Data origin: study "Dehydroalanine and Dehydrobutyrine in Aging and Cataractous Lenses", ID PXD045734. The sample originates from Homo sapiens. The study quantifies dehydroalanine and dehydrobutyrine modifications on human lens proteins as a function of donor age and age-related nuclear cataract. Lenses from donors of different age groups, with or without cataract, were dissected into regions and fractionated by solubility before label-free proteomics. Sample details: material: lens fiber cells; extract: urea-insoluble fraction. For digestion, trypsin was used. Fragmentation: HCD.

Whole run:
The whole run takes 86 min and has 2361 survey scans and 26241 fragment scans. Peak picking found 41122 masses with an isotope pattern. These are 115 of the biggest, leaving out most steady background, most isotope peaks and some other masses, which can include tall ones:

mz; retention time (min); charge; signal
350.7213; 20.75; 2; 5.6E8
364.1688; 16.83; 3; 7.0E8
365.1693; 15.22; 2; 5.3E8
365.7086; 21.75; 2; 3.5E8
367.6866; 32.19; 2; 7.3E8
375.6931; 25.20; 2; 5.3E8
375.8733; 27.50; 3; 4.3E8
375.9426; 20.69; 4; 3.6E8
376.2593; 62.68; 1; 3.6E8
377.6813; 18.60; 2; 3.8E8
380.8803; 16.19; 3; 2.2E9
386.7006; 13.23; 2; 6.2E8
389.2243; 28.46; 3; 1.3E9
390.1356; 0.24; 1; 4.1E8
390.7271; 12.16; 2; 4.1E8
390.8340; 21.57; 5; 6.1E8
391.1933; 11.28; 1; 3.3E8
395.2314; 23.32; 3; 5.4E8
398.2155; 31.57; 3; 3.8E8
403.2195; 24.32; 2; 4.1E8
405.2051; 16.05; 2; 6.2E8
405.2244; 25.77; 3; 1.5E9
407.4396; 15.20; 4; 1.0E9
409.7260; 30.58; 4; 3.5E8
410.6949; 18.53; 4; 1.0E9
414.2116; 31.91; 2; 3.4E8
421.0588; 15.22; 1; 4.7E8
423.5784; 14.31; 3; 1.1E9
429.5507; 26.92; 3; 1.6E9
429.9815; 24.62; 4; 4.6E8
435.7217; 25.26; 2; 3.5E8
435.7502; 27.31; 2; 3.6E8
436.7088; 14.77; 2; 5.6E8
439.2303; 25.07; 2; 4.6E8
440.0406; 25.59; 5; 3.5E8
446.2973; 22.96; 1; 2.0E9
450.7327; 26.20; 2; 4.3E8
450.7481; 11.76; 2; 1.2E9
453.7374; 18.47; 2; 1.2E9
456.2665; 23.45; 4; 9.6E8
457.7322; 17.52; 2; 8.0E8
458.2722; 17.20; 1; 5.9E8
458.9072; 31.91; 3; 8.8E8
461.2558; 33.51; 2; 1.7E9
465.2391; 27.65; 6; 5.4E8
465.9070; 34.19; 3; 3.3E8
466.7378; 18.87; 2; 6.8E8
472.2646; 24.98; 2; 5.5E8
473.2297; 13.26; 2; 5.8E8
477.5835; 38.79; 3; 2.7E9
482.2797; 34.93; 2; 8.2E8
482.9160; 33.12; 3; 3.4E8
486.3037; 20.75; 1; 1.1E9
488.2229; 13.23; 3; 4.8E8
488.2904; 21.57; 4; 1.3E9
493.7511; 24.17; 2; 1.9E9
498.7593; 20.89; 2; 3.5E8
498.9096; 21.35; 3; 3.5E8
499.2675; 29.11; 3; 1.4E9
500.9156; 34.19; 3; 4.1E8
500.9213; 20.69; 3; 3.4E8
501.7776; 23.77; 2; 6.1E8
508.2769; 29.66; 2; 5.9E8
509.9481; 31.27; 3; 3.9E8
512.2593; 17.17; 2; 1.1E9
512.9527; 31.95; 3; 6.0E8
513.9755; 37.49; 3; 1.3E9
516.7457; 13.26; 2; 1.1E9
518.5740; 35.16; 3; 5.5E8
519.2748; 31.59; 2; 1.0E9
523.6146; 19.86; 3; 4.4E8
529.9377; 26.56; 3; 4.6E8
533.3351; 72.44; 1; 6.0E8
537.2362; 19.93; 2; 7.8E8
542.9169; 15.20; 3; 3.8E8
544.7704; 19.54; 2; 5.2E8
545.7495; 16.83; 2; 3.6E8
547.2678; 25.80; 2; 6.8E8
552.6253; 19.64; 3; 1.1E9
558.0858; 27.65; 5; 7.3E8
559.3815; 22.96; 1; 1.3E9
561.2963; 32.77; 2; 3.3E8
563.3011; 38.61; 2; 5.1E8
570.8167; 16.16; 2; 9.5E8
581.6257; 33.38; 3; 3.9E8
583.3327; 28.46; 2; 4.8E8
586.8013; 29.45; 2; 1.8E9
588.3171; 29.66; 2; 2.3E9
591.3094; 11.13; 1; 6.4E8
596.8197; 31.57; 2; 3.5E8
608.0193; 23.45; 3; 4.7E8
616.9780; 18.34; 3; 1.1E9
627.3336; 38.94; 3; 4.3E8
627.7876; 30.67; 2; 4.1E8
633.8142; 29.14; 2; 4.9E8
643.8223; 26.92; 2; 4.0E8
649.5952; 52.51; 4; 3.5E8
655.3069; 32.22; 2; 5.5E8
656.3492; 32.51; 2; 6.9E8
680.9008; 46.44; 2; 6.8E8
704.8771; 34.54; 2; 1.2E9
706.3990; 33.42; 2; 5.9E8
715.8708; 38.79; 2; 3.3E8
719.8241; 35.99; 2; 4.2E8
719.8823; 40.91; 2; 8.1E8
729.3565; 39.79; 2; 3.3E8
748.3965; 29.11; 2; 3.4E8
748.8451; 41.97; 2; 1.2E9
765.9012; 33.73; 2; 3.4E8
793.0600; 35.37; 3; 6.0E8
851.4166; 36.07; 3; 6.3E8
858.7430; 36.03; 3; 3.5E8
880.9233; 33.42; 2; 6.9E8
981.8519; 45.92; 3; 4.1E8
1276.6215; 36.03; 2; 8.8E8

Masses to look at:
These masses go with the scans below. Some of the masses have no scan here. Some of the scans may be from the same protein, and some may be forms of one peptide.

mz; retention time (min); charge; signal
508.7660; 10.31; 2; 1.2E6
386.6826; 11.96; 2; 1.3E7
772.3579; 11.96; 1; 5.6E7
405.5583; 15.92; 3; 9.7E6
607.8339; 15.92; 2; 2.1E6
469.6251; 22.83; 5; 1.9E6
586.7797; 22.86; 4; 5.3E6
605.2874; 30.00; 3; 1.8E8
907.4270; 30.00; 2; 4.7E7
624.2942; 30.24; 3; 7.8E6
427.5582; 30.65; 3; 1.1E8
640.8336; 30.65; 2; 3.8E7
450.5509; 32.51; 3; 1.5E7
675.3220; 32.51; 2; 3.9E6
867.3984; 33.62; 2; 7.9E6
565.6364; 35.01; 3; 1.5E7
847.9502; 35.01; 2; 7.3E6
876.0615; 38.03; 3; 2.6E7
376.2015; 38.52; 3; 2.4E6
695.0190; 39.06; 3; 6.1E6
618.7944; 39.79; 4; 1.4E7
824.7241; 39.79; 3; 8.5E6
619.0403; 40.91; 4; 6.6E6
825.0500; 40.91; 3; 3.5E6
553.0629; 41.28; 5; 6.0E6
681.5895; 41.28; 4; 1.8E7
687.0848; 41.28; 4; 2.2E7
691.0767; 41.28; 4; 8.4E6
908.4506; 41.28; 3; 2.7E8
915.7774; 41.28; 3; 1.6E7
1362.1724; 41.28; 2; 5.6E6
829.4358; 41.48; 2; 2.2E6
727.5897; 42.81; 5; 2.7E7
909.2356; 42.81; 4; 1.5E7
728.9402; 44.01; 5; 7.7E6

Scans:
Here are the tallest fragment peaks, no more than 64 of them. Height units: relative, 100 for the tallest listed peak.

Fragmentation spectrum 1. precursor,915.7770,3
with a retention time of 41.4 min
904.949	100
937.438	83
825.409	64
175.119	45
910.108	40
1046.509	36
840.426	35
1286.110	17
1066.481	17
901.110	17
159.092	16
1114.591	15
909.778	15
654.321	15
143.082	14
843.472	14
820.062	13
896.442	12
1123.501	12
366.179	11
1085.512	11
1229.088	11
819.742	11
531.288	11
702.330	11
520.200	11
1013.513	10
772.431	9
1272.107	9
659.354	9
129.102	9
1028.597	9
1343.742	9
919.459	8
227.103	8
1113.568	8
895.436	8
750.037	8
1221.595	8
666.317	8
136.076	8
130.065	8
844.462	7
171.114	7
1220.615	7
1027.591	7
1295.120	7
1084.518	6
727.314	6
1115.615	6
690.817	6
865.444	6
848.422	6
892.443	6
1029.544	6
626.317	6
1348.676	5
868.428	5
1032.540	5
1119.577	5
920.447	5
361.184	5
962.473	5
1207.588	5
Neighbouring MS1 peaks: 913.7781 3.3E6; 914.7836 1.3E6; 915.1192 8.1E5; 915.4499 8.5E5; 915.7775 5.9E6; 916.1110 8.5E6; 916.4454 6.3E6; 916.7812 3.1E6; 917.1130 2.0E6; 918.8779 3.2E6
Matches: unidentified

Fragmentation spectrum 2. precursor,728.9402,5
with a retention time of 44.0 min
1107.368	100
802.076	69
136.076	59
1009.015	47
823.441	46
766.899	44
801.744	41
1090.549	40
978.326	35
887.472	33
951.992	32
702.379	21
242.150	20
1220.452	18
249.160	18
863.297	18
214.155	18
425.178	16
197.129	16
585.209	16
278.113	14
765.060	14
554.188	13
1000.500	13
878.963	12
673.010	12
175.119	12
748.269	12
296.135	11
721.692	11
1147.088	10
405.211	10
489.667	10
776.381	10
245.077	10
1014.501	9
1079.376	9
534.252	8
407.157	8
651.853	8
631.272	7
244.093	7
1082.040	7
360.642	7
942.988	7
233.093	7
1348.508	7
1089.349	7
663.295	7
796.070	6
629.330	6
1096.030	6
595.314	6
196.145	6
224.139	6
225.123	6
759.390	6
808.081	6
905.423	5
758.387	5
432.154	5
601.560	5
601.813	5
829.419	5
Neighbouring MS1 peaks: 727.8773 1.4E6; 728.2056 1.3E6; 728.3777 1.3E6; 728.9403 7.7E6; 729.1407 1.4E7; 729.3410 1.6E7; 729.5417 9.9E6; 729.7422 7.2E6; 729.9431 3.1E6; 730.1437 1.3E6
Matches:
- SAHEC[+57.0215]YDDEIQLYNEQIETLRKEIEETER (0.99)
Source protein: Filensin (BFSP1, Q12934)
Matched peaks: b9 at 1107.368, Y immonium at 136.076, y16 2+ at 1009.015, y13 2+ at 823.441, y12 2+ at 766.899, y17 2+ at 1090.549, b8 at 978.326, y14 2+ at 887.472, y15 2+ at 951.992, y11 2+ at 702.379, IQ internal at 242.150, b10 at 1220.452, b7 at 863.297, IQ-CO internal at 214.155, b4 at 425.178, b5 at 585.209, YN internal at 278.113, y18 3+ at 765.060, b9 2+ at 554.188, y16-NH3 2+ at 1000.500, y14-NH3 2+ at 878.963, y16 3+ at 673.010, y1 at 175.119, b6 at 748.269, b3 at 296.135, y18 2+ at 1147.088, y3 at 405.211, b8 2+ at 489.667, y6 at 776.381, DE internal at 245.077, a9 at 1079.376, y4 at 534.252, YNE internal at 407.157, y10 2+ at 651.853, NE internal at 244.093, y17-NH3 2+ at 1082.040, y15-H2O 2+ at 942.988, b11 at 1348.508, b9-H2O at 1089.349, y5 at 663.295, y9 2+ at 595.314, y7 at 905.423, y12-NH3 2+ at 758.387, b7 2+ at 432.154

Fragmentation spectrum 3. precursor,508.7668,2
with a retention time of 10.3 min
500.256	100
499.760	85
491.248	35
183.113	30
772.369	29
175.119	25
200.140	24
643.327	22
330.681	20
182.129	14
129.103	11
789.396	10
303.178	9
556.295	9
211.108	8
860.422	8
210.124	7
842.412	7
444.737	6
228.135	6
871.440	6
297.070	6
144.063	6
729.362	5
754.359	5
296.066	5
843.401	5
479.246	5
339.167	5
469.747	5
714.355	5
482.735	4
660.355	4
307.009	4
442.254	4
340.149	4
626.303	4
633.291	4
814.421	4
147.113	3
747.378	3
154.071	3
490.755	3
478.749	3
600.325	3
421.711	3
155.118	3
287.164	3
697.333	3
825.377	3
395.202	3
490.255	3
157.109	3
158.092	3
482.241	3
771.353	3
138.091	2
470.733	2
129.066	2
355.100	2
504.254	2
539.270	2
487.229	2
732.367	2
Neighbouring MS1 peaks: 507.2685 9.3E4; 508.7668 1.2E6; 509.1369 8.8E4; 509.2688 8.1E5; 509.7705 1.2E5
Matches:
- QVESNRQR (0.99)
Source protein: Filensin (BFSP1, Q12934)
Matched peaks: precursor-NH3 2+ at 500.256, precursor-H2O 2+ at 499.760, y6-NH3 at 772.369, y1 at 175.119, a2 at 200.140, y5-NH3 at 643.327, y5 2+ at 330.681, y6 at 789.396, y2 at 303.178, y4-NH3 at 556.295, b2-NH3 at 211.108, b2-H2O at 210.124, b7 at 842.412, y7 2+ at 444.737, b2 at 228.135, y7-NH3 at 871.440, b3-H2O at 339.167, b6 at 714.355, y5 at 660.355, y3-NH3 at 442.254, b3-NH3 at 340.149, a7 at 814.421, b7 2+ at 421.711, y4 2+ at 287.164, b6-NH3 at 697.333, y6 2+ at 395.202, y1-H2O at 157.109, y1-NH3 at 158.092, ESNR internal at 487.229

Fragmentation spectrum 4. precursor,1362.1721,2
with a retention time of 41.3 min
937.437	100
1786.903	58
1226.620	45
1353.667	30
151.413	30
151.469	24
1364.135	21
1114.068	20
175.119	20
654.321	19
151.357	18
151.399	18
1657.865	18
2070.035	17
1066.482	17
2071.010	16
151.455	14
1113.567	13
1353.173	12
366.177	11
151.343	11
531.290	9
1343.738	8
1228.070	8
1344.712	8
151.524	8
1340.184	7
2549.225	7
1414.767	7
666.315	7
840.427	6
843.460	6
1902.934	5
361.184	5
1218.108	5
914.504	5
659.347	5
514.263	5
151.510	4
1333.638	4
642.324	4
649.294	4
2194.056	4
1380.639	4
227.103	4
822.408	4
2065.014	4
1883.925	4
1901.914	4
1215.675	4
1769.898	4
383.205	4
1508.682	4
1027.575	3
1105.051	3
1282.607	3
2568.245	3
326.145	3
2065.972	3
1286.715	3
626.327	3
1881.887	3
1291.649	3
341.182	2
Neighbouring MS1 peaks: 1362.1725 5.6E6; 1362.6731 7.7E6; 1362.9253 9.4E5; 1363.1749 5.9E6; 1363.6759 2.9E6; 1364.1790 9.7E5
Matches:
- AAEPERPADEGWAGATSLAALQGLGER (0.99)
Source protein: Filensin (BFSP1, Q12934)
Matched peaks: b9 at 937.437, y18 at 1786.903, y24 2+ at 1226.620, precursor-NH3 2+ at 1353.667, y22 2+ 13C at 1114.068, y1 at 175.119, b6 at 654.321, y17 at 1657.865, y21 at 2070.035, b10 at 1066.482, y22 2+ at 1113.567, precursor-H2O 2+ at 1353.173, y5 at 531.290, y14 at 1343.738, b26 at 2549.225, y15 at 1414.767, y8 at 843.460, y19 13C at 1902.934, y3 at 361.184, y24-NH3 2+ at 1218.108, y9 at 914.504, y6 at 659.347, y5-NH3 at 514.263, y6-NH3 at 642.324, b13 at 1380.639, EP internal at 227.103, b8 at 822.408, b21 at 2065.014, y19-H2O at 1883.925, y19 at 1901.914, y12 at 1215.675, y18-NH3 at 1769.898, PER internal at 383.205, b15 at 1508.682, y10 at 1027.575, y22-NH3 2+ at 1105.051, y25-NH3 2+ at 1282.607, y13 at 1286.715, a6 at 626.327

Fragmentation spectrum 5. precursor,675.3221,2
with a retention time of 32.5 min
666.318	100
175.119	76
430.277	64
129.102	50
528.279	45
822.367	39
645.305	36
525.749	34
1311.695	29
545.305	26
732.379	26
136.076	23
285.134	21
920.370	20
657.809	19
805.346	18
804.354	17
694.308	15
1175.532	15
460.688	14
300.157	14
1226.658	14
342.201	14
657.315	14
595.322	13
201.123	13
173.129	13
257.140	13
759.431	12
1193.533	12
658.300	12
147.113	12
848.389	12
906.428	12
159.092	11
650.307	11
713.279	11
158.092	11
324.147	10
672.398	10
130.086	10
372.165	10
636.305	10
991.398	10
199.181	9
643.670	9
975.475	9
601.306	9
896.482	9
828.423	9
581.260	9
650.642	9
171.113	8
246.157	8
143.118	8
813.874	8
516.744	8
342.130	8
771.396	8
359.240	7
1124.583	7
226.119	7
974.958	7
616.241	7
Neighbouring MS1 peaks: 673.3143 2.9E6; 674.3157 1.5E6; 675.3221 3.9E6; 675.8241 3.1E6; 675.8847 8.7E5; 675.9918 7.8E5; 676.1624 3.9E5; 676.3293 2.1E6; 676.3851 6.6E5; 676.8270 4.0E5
Matches: no confident match

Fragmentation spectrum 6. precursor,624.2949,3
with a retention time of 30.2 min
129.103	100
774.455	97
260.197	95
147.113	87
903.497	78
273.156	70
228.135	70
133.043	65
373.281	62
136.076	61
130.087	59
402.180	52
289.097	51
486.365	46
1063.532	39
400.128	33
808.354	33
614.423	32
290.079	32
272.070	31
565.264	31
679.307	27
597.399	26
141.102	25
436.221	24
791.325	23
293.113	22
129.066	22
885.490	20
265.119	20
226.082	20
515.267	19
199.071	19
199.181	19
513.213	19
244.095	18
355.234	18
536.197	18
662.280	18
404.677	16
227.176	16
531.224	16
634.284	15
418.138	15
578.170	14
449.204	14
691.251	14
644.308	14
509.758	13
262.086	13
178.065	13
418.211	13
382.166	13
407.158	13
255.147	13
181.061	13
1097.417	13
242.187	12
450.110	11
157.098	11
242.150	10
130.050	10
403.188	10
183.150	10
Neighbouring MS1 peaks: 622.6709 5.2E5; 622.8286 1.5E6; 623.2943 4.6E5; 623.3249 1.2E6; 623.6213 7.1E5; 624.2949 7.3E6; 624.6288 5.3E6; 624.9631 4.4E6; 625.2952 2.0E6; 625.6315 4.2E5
Matches:
- [+57.0215]-SKYENEC[+57.0215]EC[+57.0215]QLLLK (0.65)
- SK[+57.0215]YENEC[+57.0215]EC[+57.0215]QLLLK (0.10)
Source protein: Filensin (BFSP1, Q12934), if the peptide is right
Matched peaks for the first candidate: y1-H2O at 129.103, y6 at 774.455, y2 at 260.197, y1 at 147.113, y7 at 903.497, b2 at 273.156, C(cam) immonium at 133.043, y3 at 373.281, Y immonium at 136.076, y1-NH3 at 130.087, C[+57.0215]QL internal at 402.180, C[+57.0215]Q internal at 289.097, y4 at 486.365, y8 at 1063.532, EC[+57.0215]Q-H2O internal at 400.128, b6 at 808.354, y5 at 614.423, EC[+57.0215] internal at 290.079, EC[+57.0215]-H2O internal at 272.070, b4 at 565.264, b5 at 679.307, y5-NH3 at 597.399, b3 at 436.221, b6-NH3 at 791.325, YE internal at 293.113, y7-H2O at 885.490, YE-CO internal at 265.119, EN-H2O internal at 226.082, C[+57.0215]QLL internal at 515.267, LL-CO internal at 199.181, EN internal at 244.095, QLL internal at 355.234, YENE internal at 536.197, b5-NH3 at 662.280, b6 2+ at 404.677, LL internal at 227.176, EC[+57.0215]QL internal at 531.224, EC[+57.0215]Q internal at 418.138, C[+57.0215]EC[+57.0215]Q internal at 578.170, EC[+57.0215]-CO internal at 262.086, b3-H2O at 418.211, YEN internal at 407.158, b2-H2O at 255.147, b8 at 1097.417, y2-H2O at 242.187, C[+57.0215]EC[+57.0215] internal at 450.110, QL internal at 242.150

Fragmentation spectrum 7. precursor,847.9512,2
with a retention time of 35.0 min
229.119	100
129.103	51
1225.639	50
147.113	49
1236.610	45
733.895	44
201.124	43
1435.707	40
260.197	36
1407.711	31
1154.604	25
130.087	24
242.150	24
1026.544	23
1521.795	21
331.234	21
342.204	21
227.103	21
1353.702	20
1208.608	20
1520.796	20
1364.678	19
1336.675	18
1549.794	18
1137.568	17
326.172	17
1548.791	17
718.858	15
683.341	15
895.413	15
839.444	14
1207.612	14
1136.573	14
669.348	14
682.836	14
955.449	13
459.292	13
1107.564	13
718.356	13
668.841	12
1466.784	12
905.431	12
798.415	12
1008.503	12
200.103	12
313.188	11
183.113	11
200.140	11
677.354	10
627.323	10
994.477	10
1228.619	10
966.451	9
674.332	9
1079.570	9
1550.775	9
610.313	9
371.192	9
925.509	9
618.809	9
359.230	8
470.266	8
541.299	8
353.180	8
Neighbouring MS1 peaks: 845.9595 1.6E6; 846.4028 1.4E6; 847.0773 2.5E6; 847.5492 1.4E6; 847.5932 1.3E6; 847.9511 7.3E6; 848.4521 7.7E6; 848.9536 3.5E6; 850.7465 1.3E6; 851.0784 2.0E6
Matches:
- VELQAQTTTLEQAIK and a sodium ion in place of a proton (+21.982 Da), position not fixed by the fragments (0.90)
Source protein: Filensin (BFSP1, Q12934)
Matched peaks: b2 at 229.119, y1-H2O at 129.103, y11 at 1225.639, y1 at 147.113, b11 at 1236.610, y13 2+ at 733.895, a2 at 201.124, b13 at 1435.707, y2 at 260.197, a13 at 1407.711, y10 at 1154.604, y1-NH3 at 130.087, LQ internal at 242.150, y9 at 1026.544, a14 13C at 1521.795, y3 at 331.234, b3 at 342.204, y12 at 1353.702, y11-NH3 at 1208.608, a14 at 1520.796, b12 at 1364.678, y12-NH3 at 1336.675, b14 13C at 1549.794, y10-NH3 at 1137.568, b14 at 1548.791, precursor-NH3 2+ at 839.444, y12-NH3 2+ 13C at 669.348, y4 at 459.292, y12-NH3 2+ at 668.841, y13 at 1466.784, y14 2+ at 798.415, QA internal at 200.103, LQA internal at 313.188, y12 2+ at 677.354, y5 at 610.313, ELQ internal at 371.192, b4 at 470.266, b5 at 541.299, ELQ-H2O internal at 353.180

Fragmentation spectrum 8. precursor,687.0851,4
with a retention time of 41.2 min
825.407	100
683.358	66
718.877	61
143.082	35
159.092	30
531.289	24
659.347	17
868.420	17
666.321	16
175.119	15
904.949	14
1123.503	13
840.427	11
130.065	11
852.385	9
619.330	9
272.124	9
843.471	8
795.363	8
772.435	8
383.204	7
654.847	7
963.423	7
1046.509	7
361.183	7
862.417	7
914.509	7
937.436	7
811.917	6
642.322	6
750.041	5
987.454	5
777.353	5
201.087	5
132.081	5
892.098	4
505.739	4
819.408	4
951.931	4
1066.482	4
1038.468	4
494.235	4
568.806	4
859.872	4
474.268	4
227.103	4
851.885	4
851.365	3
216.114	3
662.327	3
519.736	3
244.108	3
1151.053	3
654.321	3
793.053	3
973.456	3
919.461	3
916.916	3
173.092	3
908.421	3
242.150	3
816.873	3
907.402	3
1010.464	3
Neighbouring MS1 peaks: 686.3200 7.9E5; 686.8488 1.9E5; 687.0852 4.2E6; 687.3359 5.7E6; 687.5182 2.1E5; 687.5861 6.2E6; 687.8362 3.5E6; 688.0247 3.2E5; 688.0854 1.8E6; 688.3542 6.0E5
Matches: unknown

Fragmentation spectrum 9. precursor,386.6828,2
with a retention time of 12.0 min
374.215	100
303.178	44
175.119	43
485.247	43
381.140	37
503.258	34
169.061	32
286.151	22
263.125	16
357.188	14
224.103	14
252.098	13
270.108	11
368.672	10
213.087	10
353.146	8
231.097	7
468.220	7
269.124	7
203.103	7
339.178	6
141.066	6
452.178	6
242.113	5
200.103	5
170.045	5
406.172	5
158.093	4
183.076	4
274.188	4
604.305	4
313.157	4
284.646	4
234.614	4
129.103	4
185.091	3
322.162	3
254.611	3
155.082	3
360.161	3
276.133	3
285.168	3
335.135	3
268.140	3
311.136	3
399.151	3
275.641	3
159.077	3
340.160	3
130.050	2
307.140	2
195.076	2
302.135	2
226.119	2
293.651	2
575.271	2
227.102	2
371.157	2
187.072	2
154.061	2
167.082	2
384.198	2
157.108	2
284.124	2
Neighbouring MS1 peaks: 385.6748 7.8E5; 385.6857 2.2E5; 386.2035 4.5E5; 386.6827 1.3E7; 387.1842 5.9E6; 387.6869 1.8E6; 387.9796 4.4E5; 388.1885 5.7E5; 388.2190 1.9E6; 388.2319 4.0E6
Matches:
- [-17.0265]-QGTEAQR (0.99)
Source protein: Filensin (BFSP1, Q12934)
Matched peaks: y3 at 374.215, y2 at 303.178, y1 at 175.119, y4-H2O at 485.247, b4-H2O at 381.140, y4 at 503.258, b2 at 169.061, y2-NH3 at 286.151, y3-NH3 at 357.188, b3-H2O at 252.098, b3 at 270.108, TE-H2O internal at 213.087, TE internal at 231.097, TE-CO internal at 203.103, a2 at 141.066, b5-H2O at 452.178, a3 at 242.113, AQ internal at 200.103, y1-NH3 at 158.093, y5 at 604.305, y6-H2O 2+ at 322.162, y2-H2O at 285.168, b4 at 399.151, GT internal at 159.077, TEA internal at 302.135, y5-H2O 2+ at 293.651, a4 at 371.157, y1-H2O at 157.108, TEA-H2O internal at 284.124

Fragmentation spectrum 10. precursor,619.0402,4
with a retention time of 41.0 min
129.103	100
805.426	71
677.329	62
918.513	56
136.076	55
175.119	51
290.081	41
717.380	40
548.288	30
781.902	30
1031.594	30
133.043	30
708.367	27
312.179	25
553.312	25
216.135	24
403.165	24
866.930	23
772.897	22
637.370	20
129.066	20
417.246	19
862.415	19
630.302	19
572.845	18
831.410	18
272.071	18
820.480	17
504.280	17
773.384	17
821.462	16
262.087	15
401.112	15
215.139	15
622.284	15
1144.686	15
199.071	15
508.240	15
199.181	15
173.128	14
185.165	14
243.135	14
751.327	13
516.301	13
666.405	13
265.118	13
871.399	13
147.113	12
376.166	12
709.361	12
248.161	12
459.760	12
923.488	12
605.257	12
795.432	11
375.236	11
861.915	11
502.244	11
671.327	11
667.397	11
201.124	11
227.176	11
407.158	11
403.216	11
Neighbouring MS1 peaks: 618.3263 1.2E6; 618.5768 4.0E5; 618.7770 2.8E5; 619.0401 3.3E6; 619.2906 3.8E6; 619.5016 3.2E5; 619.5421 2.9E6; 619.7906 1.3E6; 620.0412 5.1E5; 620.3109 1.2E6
Matches:
- SKYENEC[+57.0215]EC[+57.0215]Q[+0.9840]LLLKEMLER (0.99)
Source protein: Filensin (BFSP1, Q12934)
Matched peaks: y6 at 805.426, y5 at 677.329, y7 at 918.513, Y immonium at 136.076, y1 at 175.119, EC[+57.0215] internal at 290.081, y11 2+ at 717.380, y4 at 548.288, y12 2+ at 781.902, y8 at 1031.594, C(cam) immonium at 133.043, b2 at 216.135, C[+57.0215]Q[+0.9840]L internal at 403.165, y12-H2O 2+ at 772.897, y10 2+ at 637.370, y3 at 417.246, y13 2+ 13C at 862.415, y9 2+ at 572.845, EC[+57.0215]-H2O internal at 272.071, y12-NH3 2+ at 773.384, EC[+57.0215]-CO internal at 262.087, Q[+0.9840]L-CO internal at 215.139, b5 at 622.284, y9 at 1144.686, b4 at 508.240, LL-CO internal at 199.181, Q[+0.9840]L internal at 243.135, b6 at 751.327, y8 2+ at 516.301, b6 2+ at 376.166, y7 2+ at 459.760, b5-NH3 at 605.257, y13 2+ at 861.915, LL internal at 227.176, YEN internal at 407.158, y6 2+ at 403.216

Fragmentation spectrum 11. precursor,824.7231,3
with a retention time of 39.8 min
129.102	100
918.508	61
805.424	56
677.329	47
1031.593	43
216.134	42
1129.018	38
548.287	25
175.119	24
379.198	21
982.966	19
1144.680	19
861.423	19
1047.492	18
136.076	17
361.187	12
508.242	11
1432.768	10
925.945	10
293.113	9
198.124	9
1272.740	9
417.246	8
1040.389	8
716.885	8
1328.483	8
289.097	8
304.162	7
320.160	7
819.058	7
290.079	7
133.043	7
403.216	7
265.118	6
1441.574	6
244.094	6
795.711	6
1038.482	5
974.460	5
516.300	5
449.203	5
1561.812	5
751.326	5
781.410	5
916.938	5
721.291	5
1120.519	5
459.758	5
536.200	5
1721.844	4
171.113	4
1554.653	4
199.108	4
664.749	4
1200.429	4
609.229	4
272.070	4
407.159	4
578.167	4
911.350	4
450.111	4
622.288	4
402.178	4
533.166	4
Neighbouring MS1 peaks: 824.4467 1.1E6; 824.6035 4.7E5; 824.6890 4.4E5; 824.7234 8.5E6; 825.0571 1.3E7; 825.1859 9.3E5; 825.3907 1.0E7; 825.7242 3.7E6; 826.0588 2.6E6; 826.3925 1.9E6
Compared with scan 10, this peptide measures about 0.98 Da lighter. Shared peaks include that scan's y5, y6, y6 2+, y7, y7 2+, y8, y8 2+ and y9. Shifted by that mass, divided by the ion's charge: scan 10's y11 2+ to 716.885, y12 2+ to 781.410, y13 2+ to 861.423.
Matches:
- SKYENEC[+57.0215]EC[+57.0215]QLLLKEMLER (0.99)
Source protein: Filensin (BFSP1, Q12934)
Matched peaks: y7 at 918.508, y6 at 805.424, y5 at 677.329, y8 at 1031.593, b2 at 216.134, y17 2+ at 1129.018, y4 at 548.287, y1 at 175.119, b3 at 379.198, y15 2+ at 982.966, y9 at 1144.680, y13 2+ at 861.423, y16 2+ at 1047.492, Y immonium at 136.076, b3-H2O at 361.187, b4 at 508.242, y11 at 1432.768, y14 2+ at 925.945, YE internal at 293.113, b2-H2O at 198.124, y10 at 1272.740, y3 at 417.246, y11 2+ at 716.885, b10 at 1328.483, C[+57.0215]Q internal at 289.097, y2 at 304.162, EC[+57.0215] internal at 290.079, C(cam) immonium at 133.043, y6 2+ at 403.216, YE-CO internal at 265.118, b11 at 1441.574, EN internal at 244.094, y18 3+ at 795.711, y16-H2O 2+ at 1038.482, y15-NH3 2+ at 974.460, y8 2+ at 516.300, y12 at 1561.812, b6 at 751.326, y12 2+ at 781.410, y14-H2O 2+ at 916.938, b11 2+ at 721.291, y7 2+ at 459.758, YENE internal at 536.200, y13 at 1721.844, b12 at 1554.653, b2-NH3 at 199.108, b10 2+ at 664.749, b9 at 1200.429, EC[+57.0215]-H2O internal at 272.070, YEN internal at 407.159, C[+57.0215]EC[+57.0215]Q internal at 578.167, b7 at 911.350, C[+57.0215]EC[+57.0215] internal at 450.111, b5 at 622.288, C[+57.0215]QL internal at 402.178, ENEC[+57.0215] internal at 533.166

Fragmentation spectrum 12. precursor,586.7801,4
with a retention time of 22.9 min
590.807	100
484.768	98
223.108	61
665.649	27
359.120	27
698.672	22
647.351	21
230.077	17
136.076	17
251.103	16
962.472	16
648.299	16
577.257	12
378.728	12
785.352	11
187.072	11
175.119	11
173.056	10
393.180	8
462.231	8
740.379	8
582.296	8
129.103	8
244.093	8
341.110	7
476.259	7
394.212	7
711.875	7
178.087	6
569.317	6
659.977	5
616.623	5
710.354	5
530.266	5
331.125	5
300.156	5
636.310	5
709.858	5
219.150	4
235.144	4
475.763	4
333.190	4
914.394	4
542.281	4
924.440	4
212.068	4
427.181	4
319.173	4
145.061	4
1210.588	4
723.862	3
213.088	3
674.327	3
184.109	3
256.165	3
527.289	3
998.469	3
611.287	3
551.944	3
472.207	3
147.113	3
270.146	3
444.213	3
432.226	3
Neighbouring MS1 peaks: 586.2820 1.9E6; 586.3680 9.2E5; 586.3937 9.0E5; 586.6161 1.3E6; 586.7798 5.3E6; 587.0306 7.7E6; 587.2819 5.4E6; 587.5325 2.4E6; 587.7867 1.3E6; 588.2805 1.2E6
Matches:
- SYVFQTRKEQYEHADEASR (0.99)
Source protein: Filensin (BFSP1, Q12934)
Matched peaks: a2 at 223.108, y16 3+ at 665.649, y17 3+ at 698.672, Y immonium at 136.076, b2 at 251.103, y6 at 648.299, y5 at 577.257, y7 at 785.352, y1 at 175.119, y7 2+ at 393.180, y4 at 462.231, y15 3+ at 616.623, y3 at 333.190, y8 at 914.394, y15 2+ at 924.440

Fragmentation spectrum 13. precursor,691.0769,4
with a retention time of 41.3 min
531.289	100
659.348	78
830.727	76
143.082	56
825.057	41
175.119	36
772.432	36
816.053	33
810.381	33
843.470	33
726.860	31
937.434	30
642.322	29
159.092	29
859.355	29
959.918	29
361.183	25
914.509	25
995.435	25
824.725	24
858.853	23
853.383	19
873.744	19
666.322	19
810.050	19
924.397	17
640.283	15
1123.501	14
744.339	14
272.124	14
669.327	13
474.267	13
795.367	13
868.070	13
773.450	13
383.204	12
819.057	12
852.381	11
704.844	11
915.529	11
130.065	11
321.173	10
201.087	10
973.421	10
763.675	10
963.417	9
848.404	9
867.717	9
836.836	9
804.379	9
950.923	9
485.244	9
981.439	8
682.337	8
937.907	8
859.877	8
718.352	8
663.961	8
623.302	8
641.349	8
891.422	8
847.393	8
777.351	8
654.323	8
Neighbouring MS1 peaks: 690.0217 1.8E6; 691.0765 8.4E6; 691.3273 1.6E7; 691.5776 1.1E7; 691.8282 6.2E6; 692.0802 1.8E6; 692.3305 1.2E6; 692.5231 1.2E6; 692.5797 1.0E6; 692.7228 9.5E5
Matches: unknown

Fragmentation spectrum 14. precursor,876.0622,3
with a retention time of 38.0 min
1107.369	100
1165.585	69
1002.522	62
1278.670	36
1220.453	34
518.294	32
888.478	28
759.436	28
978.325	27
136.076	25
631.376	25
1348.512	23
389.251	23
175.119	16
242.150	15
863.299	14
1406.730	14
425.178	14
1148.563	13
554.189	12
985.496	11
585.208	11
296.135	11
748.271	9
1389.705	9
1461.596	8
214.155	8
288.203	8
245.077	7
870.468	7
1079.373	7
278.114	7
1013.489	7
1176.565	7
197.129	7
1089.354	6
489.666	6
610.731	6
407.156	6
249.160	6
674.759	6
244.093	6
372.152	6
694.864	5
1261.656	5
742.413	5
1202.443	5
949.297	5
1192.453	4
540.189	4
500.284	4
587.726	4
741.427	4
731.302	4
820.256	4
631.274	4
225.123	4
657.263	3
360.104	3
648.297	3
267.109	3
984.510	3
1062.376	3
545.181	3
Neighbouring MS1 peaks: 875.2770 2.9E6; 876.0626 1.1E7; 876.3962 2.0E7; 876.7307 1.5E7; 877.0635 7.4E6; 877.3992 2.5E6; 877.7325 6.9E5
Relative to scan 2, this peptide measures about 1014.50 Da lighter. The peaks in common include that scan's b7, b8, b8 2+, b9, b9 2+, b10, b11 and y1.
Matches:
- SAHEC[+57.0215]YDDEIQLYNEQIETLR (0.99)
Source protein: Filensin (BFSP1, Q12934)
Matched peaks: b9 at 1107.369, y9 at 1165.585, y8 at 1002.522, y10 at 1278.670, b10 at 1220.453, y4 at 518.294, y7 at 888.478, y6 at 759.436, b8 at 978.325, Y immonium at 136.076, y5 at 631.376, b11 at 1348.512, y3 at 389.251, y1 at 175.119, IQ internal at 242.150, b7 at 863.299, y11 at 1406.730, b4 at 425.178, y9-NH3 at 1148.563, b9 2+ at 554.189, y8-NH3 at 985.496, b5 at 585.208, b3 at 296.135, b6 at 748.271, y11-NH3 at 1389.705, b12 at 1461.596, IQ-CO internal at 214.155, y2 at 288.203, DE internal at 245.077, y7-H2O at 870.468, a9 at 1079.373, YN internal at 278.114, b9-H2O at 1089.354, b8 2+ at 489.666, b10 2+ at 610.731, YNE internal at 407.156, b11 2+ at 674.759, NE internal at 244.093, NEQ internal at 372.152, y11-H2O 2+ at 694.864, y6-NH3 at 742.413, b10-H2O at 1202.443, a10 at 1192.453, y4-H2O at 500.284, y6-H2O at 741.427, b12 2+ at 731.302, DDE internal at 360.104, HE internal at 267.109, y8-H2O at 984.510, b9-H2O 2+ at 545.181

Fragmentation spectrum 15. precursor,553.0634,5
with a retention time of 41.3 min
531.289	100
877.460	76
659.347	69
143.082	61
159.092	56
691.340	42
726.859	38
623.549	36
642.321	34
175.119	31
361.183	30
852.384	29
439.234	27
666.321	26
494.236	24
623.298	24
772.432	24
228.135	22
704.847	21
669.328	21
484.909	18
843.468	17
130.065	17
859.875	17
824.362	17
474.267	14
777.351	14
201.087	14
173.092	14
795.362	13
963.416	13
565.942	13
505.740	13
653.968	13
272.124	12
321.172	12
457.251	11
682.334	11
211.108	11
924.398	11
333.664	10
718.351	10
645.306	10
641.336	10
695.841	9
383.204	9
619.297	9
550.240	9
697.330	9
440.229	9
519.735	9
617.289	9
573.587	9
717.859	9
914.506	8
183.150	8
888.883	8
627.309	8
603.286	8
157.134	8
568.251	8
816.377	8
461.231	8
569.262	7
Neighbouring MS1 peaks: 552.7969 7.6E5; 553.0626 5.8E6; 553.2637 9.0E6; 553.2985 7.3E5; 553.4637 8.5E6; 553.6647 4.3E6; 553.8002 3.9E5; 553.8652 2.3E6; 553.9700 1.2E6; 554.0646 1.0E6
Matches: no reliable match

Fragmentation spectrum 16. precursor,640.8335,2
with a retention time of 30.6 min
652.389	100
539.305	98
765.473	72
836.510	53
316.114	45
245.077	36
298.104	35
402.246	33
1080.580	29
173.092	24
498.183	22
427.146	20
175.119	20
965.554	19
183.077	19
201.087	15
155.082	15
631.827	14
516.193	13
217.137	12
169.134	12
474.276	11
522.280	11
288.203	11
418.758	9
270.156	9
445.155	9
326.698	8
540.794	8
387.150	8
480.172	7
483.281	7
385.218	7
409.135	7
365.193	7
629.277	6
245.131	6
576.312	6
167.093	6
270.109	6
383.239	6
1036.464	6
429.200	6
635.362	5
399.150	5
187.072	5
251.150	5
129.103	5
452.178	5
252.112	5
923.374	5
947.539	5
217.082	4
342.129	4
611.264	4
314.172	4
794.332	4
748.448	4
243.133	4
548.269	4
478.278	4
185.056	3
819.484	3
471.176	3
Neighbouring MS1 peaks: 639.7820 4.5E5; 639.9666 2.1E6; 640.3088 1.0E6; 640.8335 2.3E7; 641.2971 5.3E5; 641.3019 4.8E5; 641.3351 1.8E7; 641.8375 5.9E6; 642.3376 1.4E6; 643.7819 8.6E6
Matches:
- EADEALLHNLR (0.99)
Source protein: Filensin (BFSP1, Q12934)
Matched peaks: y5 at 652.389, y4 at 539.305, y6 at 765.473, y7 at 836.510, b3 at 316.114, DE internal at 245.077, b3-H2O at 298.104, y3 at 402.246, y9 at 1080.580, a2 at 173.092, b5-H2O at 498.183, b4-H2O at 427.146, y1 at 175.119, y8 at 965.554, b2-H2O at 183.077, b2 at 201.087, precursor-H2O 2+ at 631.827, b5 at 516.193, y8-H2O 2+ at 474.276, y4-NH3 at 522.280, y2 at 288.203, y7 2+ at 418.758, b4 at 445.155, y5 2+ at 326.698, y9 2+ at 540.794, ADEA internal at 387.150, y8 2+ at 483.281, y3-NH3 at 385.218, LHN internal at 365.193, b6 at 629.277, y10 2+ at 576.312, y6 2+ at 383.239, DEAL internal at 429.200, y5-NH3 at 635.362, AD internal at 187.072, LH internal at 251.150, y8-H2O at 947.539, DE-CO internal at 217.082, b6-H2O at 611.264, EAL internal at 314.172, y6-NH3 at 748.448, LLHN internal at 478.278, y7-NH3 at 819.484

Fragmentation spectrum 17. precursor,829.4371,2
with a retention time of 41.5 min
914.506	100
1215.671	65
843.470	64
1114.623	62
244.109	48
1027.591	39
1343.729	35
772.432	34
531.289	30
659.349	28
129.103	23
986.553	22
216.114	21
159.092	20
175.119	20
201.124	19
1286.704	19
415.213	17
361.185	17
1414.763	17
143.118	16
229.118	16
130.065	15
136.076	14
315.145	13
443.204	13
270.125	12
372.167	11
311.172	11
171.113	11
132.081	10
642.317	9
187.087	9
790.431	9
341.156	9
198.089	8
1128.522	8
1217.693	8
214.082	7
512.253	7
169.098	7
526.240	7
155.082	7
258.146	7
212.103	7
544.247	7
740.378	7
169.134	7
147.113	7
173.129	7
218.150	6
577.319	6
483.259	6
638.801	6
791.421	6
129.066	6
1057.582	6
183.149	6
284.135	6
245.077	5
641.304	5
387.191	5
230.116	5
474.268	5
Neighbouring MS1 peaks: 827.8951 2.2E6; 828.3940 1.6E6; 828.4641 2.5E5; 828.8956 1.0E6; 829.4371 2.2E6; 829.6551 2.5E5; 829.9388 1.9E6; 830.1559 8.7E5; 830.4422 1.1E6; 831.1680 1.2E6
Relative to scan 4, this peptide measures about 1065.47 Da lighter. Recurring here: that scan's y6, y8, y9, y10, y12, y13, y14 and y15. Shifted by that mass: that scan's b15 to 443.204 (b5 here).
Matches:
- GWAGATSLAALQGLGER (0.99)
Source protein: Filensin (BFSP1, Q12934)
Matched peaks: y9 at 914.506, y12 at 1215.671, y8 at 843.470, y11 at 1114.623, b2 at 244.109, y10 at 1027.591, y14 at 1343.729, y7 at 772.432, y5 at 531.289, y6 at 659.349, a2 at 216.114, W immonium at 159.092, y1 at 175.119, SL internal at 201.124, y13 at 1286.704, a5 at 415.213, y3 at 361.185, y15 at 1414.763, GL-CO internal at 143.118, b3 at 315.145, b5 at 443.204, b4 at 372.167, GL internal at 171.113, y6-NH3 at 642.317, b6-H2O at 526.240, GAT-H2O internal at 212.103, b6 at 544.247, SL-CO internal at 173.129, AG internal at 129.066, GAT internal at 230.116, y4 at 474.268

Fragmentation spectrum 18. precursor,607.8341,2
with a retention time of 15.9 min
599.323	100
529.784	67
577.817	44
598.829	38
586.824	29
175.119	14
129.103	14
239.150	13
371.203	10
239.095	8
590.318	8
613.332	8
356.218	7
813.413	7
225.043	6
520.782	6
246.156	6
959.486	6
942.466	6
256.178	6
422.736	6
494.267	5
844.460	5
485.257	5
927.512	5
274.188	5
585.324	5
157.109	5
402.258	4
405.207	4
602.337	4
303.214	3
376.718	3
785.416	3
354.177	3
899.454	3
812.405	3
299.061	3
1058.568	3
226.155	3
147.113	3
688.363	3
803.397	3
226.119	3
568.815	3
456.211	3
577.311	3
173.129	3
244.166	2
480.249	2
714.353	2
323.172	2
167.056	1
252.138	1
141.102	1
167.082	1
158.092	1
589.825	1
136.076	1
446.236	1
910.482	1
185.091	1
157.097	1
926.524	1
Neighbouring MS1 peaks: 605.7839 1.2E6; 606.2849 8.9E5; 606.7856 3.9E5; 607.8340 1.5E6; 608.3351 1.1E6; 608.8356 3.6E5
Matches:
- VRDLEAERAR (0.99)
Source protein: Filensin (BFSP1, Q12934)
Matched peaks: precursor-NH3 2+ at 599.323, precursor-H2O 2+ at 598.829, y1 at 175.119, b2-NH3 at 239.150, b3 at 371.203, b5 at 613.332, b7 at 813.413, b9 2+ at 520.782, y2 at 246.156, y8 at 959.486, y8-NH3 at 942.466, b2 at 256.178, y7 2+ at 422.736, y7 at 844.460, b8 2+ at 485.257, y1-H2O at 157.109, y3 at 402.258, y5 at 602.337, a7 at 785.416, b3-NH3 at 354.177, y8 2+ at 480.249, y6-NH3 at 714.353, y1-NH3 at 158.092

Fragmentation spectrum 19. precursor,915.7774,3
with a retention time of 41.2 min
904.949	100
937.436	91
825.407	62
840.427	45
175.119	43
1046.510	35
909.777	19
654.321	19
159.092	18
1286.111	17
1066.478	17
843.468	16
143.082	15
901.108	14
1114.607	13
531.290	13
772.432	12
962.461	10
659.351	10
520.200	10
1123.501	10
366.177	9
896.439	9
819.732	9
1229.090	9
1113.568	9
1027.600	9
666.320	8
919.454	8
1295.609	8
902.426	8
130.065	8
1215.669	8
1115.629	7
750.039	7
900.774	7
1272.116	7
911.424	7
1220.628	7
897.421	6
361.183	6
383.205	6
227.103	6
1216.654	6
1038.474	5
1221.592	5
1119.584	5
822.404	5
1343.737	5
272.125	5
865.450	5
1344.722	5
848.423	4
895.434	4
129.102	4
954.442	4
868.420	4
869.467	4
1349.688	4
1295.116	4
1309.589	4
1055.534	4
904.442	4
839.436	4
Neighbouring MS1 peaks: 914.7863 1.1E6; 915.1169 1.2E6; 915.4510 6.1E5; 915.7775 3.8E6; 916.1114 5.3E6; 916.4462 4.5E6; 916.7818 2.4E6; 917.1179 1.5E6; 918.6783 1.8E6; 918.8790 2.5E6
Matches: none found

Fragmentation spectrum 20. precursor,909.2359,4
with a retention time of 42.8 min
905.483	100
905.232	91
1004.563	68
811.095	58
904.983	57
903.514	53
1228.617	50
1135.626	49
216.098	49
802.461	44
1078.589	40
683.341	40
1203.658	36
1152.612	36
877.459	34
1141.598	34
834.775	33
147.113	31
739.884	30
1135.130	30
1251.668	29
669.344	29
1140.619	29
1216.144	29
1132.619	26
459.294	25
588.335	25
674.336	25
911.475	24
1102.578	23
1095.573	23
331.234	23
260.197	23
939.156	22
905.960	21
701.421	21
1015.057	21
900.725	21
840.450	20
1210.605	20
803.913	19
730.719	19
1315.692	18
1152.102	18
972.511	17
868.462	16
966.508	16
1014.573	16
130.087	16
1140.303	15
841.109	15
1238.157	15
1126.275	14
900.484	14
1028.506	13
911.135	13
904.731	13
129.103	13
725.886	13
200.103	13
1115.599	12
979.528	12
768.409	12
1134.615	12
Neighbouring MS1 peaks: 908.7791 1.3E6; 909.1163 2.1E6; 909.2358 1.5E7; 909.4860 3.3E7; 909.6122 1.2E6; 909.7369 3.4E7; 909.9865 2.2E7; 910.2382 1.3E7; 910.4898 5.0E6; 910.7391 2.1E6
Against scan 7, this peptide measures about 1939.03 Da heavier. The peaks in common include that scan's y1, y2, y3 and y4.
Matches:
- SQLEEGREVLSHLQAQRVELQAQTTTLEQAIK (0.99)
Source protein: Filensin (BFSP1, Q12934)
Matched peaks: precursor-NH3 4+ 13C2 at 905.483, precursor-NH3 4+ 13C at 905.232, y9 at 1004.563, b21 3+ at 811.095, precursor-NH3 4+ at 904.983, y8 at 903.514, b11 at 1228.617, y20 2+ 13C at 1135.626, b2 at 216.098, y7 at 802.461, y19 2+ at 1078.589, b12 2+ at 683.341, y11 at 1203.658, b20 2+ 13C at 1152.612, b23 3+ at 877.459, b22 3+ at 834.775, y1 at 147.113, b13 2+ at 739.884, y20 2+ at 1135.130, b22 2+ at 1251.668, b21 2+ at 1216.144, y10 at 1132.619, y4 at 459.294, y5 at 588.335, b12-H2O 2+ at 674.336, b24 3+ 13C at 911.475, y29 3+ at 1102.578, b19 2+ at 1095.573, y3 at 331.234, y2 at 260.197, y6 at 701.421, b11-H2O at 1210.605, b14 2+ at 803.913, b19 3+ at 730.719, b23 2+ at 1315.692, b20 2+ at 1152.102, b17-H2O 2+ at 972.511, y1-NH3 at 130.087, b9 at 1028.506, b24 3+ at 911.135, precursor-H2O 4+ at 904.731, y1-H2O at 129.103, QA internal at 200.103, y10-NH3 at 1115.599, b20 3+ at 768.409

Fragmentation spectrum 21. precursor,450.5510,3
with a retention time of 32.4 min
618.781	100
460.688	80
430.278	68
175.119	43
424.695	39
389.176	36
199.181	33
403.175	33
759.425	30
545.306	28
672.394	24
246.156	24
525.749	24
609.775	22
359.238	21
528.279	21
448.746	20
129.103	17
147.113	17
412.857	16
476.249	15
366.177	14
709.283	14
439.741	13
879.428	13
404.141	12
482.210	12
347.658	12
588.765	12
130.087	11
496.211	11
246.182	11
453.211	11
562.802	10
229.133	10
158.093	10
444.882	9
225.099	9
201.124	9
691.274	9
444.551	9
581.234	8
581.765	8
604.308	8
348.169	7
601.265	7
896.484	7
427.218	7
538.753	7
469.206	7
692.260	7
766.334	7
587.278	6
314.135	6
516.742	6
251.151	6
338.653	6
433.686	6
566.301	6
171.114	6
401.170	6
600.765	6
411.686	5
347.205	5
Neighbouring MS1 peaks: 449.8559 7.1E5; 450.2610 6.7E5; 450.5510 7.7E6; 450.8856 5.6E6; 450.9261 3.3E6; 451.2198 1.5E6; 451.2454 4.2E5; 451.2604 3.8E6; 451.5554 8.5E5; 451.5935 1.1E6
Matches:
- LGELAGPEDALAR, carrying a calcium ion in place of two protons (+37.947 Da) at an undetermined site (0.90)
Source protein: Filensin (BFSP1, Q12934)
Matched peaks: y12 2+ at 618.781, y9-NH3 2+ at 460.688, y4 at 430.278, y1 at 175.119, y5 at 545.306, y2 at 246.156, y10 2+ at 525.749, y12-H2O 2+ at 609.775, y3 at 359.238, y5-NH3 at 528.279, y12 3+ at 412.857, y2-NH3 at 229.133, y1-NH3 at 158.093, precursor-H2O 3+ 13C at 444.882, precursor-H2O 3+ at 444.551, y9 2+ at 469.206, y10-H2O 2+ at 516.742, y8 2+ at 433.686, b2 at 171.114

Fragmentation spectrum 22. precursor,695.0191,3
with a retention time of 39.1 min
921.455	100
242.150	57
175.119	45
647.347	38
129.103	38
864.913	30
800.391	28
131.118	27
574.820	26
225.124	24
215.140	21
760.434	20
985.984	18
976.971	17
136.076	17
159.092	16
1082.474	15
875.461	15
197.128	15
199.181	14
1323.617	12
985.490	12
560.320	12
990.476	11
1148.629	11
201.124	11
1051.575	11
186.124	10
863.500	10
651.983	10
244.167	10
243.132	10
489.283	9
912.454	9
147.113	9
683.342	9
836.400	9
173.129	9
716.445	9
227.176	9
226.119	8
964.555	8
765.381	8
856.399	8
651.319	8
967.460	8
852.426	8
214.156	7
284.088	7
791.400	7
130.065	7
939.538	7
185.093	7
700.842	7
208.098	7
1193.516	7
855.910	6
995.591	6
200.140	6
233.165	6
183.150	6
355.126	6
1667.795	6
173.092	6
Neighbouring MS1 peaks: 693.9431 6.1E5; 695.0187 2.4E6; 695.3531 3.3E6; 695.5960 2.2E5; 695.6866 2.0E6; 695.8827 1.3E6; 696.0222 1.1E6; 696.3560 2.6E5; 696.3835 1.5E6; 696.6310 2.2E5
Matches: unknown

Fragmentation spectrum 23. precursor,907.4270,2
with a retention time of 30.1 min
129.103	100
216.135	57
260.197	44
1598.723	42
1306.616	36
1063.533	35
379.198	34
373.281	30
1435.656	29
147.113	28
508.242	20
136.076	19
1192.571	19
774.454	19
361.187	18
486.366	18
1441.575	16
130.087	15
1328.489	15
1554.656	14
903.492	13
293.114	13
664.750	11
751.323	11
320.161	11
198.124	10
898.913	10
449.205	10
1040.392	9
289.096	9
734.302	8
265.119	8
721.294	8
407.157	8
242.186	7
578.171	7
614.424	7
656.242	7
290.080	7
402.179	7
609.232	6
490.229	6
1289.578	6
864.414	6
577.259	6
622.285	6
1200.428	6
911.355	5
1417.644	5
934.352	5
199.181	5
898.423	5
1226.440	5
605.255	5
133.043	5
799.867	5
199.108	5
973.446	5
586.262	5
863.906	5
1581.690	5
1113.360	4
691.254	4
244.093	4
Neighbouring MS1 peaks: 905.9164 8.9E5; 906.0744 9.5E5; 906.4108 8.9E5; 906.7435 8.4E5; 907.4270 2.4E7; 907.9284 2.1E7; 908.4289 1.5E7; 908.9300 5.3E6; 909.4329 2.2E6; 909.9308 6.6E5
Compared with scan 11, this peptide measures about 658.31 Da lighter. Shared peaks include scan 11's b6, b7, b9, b10, b10 2+, b11, b11 2+ and b12. Shifted by that mass: that scan's y6 to 147.113 (y1 here), y7 to 260.197 (y2 here), y8 to 373.281 (y3 here), y9 to 486.366 (y4 here), y10 to 614.424 (y5 here).
Matches:
- SKYENEC[+57.0215]EC[+57.0215]QLLLK (0.99)
Source protein: Filensin (BFSP1, Q12934)
Matched peaks: y1-H2O at 129.103, b2 at 216.135, y2 at 260.197, y12 at 1598.723, y10 at 1306.616, y8 at 1063.533, b3 at 379.198, y3 at 373.281, y11 at 1435.656, y1 at 147.113, b4 at 508.242, Y immonium at 136.076, y9 at 1192.571, y6 at 774.454, b3-H2O at 361.187, y4 at 486.366, b11 at 1441.575, y1-NH3 at 130.087, b10 at 1328.489, b12 at 1554.656, y7 at 903.492, YE internal at 293.114, b10 2+ at 664.750, b6 at 751.323, b2-H2O at 198.124, precursor-NH3 2+ at 898.913, b8 at 1040.392, C[+57.0215]Q internal at 289.096, b6-NH3 at 734.302, YE-CO internal at 265.119, b11 2+ at 721.294, YEN internal at 407.157, y2-H2O at 242.186, C[+57.0215]EC[+57.0215]Q internal at 578.171, y5 at 614.424, b10-NH3 2+ at 656.242, EC[+57.0215] internal at 290.080, C[+57.0215]QL internal at 402.179, b4-H2O at 490.229, y10-NH3 at 1289.578, y13 2+ 13C at 864.414, b5 at 622.285, b9 at 1200.428, b7 at 911.355, y11-H2O at 1417.644, precursor-H2O 2+ at 898.423, b5-NH3 at 605.255, C(cam) immonium at 133.043, y12 2+ at 799.867, b2-NH3 at 199.108, y13 2+ at 863.906, y12-NH3 at 1581.690, EN internal at 244.093

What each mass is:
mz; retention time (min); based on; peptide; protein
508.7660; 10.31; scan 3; QVESNRQR; BFSP1
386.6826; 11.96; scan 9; [-17.0265]-QGTEAQR; BFSP1
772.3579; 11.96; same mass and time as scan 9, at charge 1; [-17.0265]-QGTEAQR; BFSP1
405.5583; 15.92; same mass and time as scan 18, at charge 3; VRDLEAERAR; BFSP1
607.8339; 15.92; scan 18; VRDLEAERAR; BFSP1
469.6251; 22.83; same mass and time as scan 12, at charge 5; SYVFQTRKEQYEHADEASR; BFSP1
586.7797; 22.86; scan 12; SYVFQTRKEQYEHADEASR; BFSP1
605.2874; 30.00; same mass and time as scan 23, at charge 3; SKYENEC[+57.0215]EC[+57.0215]QLLLK; BFSP1
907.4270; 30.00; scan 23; SKYENEC[+57.0215]EC[+57.0215]QLLLK; BFSP1
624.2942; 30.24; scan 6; [+57.0215]-SKYENEC[+57.0215]EC[+57.0215]QLLLK (uncertain); BFSP1, if the peptide is right
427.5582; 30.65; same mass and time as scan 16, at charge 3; EADEALLHNLR; BFSP1
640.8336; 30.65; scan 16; EADEALLHNLR; BFSP1
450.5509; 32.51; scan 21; LGELAGPEDALAR + a calcium ion in place of two protons (+37.947 Da) (site open); BFSP1
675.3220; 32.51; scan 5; no label; -
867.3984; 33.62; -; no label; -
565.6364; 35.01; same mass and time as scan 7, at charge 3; VELQAQTTTLEQAIK + a sodium ion in place of a proton (+21.982 Da) (site open); BFSP1
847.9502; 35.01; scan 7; VELQAQTTTLEQAIK, carrying a sodium ion in place of a proton (+21.982 Da) at an undetermined site; BFSP1
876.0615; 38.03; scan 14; SAHEC[+57.0215]YDDEIQLYNEQIETLR; BFSP1
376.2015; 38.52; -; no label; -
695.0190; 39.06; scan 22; no label; -
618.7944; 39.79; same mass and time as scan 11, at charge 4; SKYENEC[+57.0215]EC[+57.0215]QLLLKEMLER; BFSP1
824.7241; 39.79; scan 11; SKYENEC[+57.0215]EC[+57.0215]QLLLKEMLER; BFSP1
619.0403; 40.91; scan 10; SKYENEC[+57.0215]EC[+57.0215]Q[+0.9840]LLLKEMLER; BFSP1
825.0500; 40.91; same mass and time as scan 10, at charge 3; SKYENEC[+57.0215]EC[+57.0215]Q[+0.9840]LLLKEMLER; BFSP1
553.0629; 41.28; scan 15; no label; -
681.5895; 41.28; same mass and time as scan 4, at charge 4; AAEPERPADEGWAGATSLAALQGLGER; BFSP1
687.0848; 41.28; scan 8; no label; -
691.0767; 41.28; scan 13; no label; -
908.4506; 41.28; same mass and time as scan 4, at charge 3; AAEPERPADEGWAGATSLAALQGLGER; BFSP1
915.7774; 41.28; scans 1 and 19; no label; -
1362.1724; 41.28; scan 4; AAEPERPADEGWAGATSLAALQGLGER; BFSP1
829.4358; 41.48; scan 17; GWAGATSLAALQGLGER; BFSP1
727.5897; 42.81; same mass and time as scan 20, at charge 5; SQLEEGREVLSHLQAQRVELQAQTTTLEQAIK; BFSP1
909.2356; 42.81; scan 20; SQLEEGREVLSHLQAQRVELQAQTTTLEQAIK; BFSP1
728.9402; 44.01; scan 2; SAHEC[+57.0215]YDDEIQLYNEQIETLRKEIEETER; BFSP1

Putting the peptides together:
- Scans 2, 3, 4, 7, 9, 10, 11, 12, 14, 16, 17, 18, 20, 21 and 23: 14 peptides of Filensin (BFSP1, Q12934). These scans cover residues 5-50, 78-108, 112-118, 125-143, 147-157 and 223-283 of its 665 residues. Scan 6 may belong here too.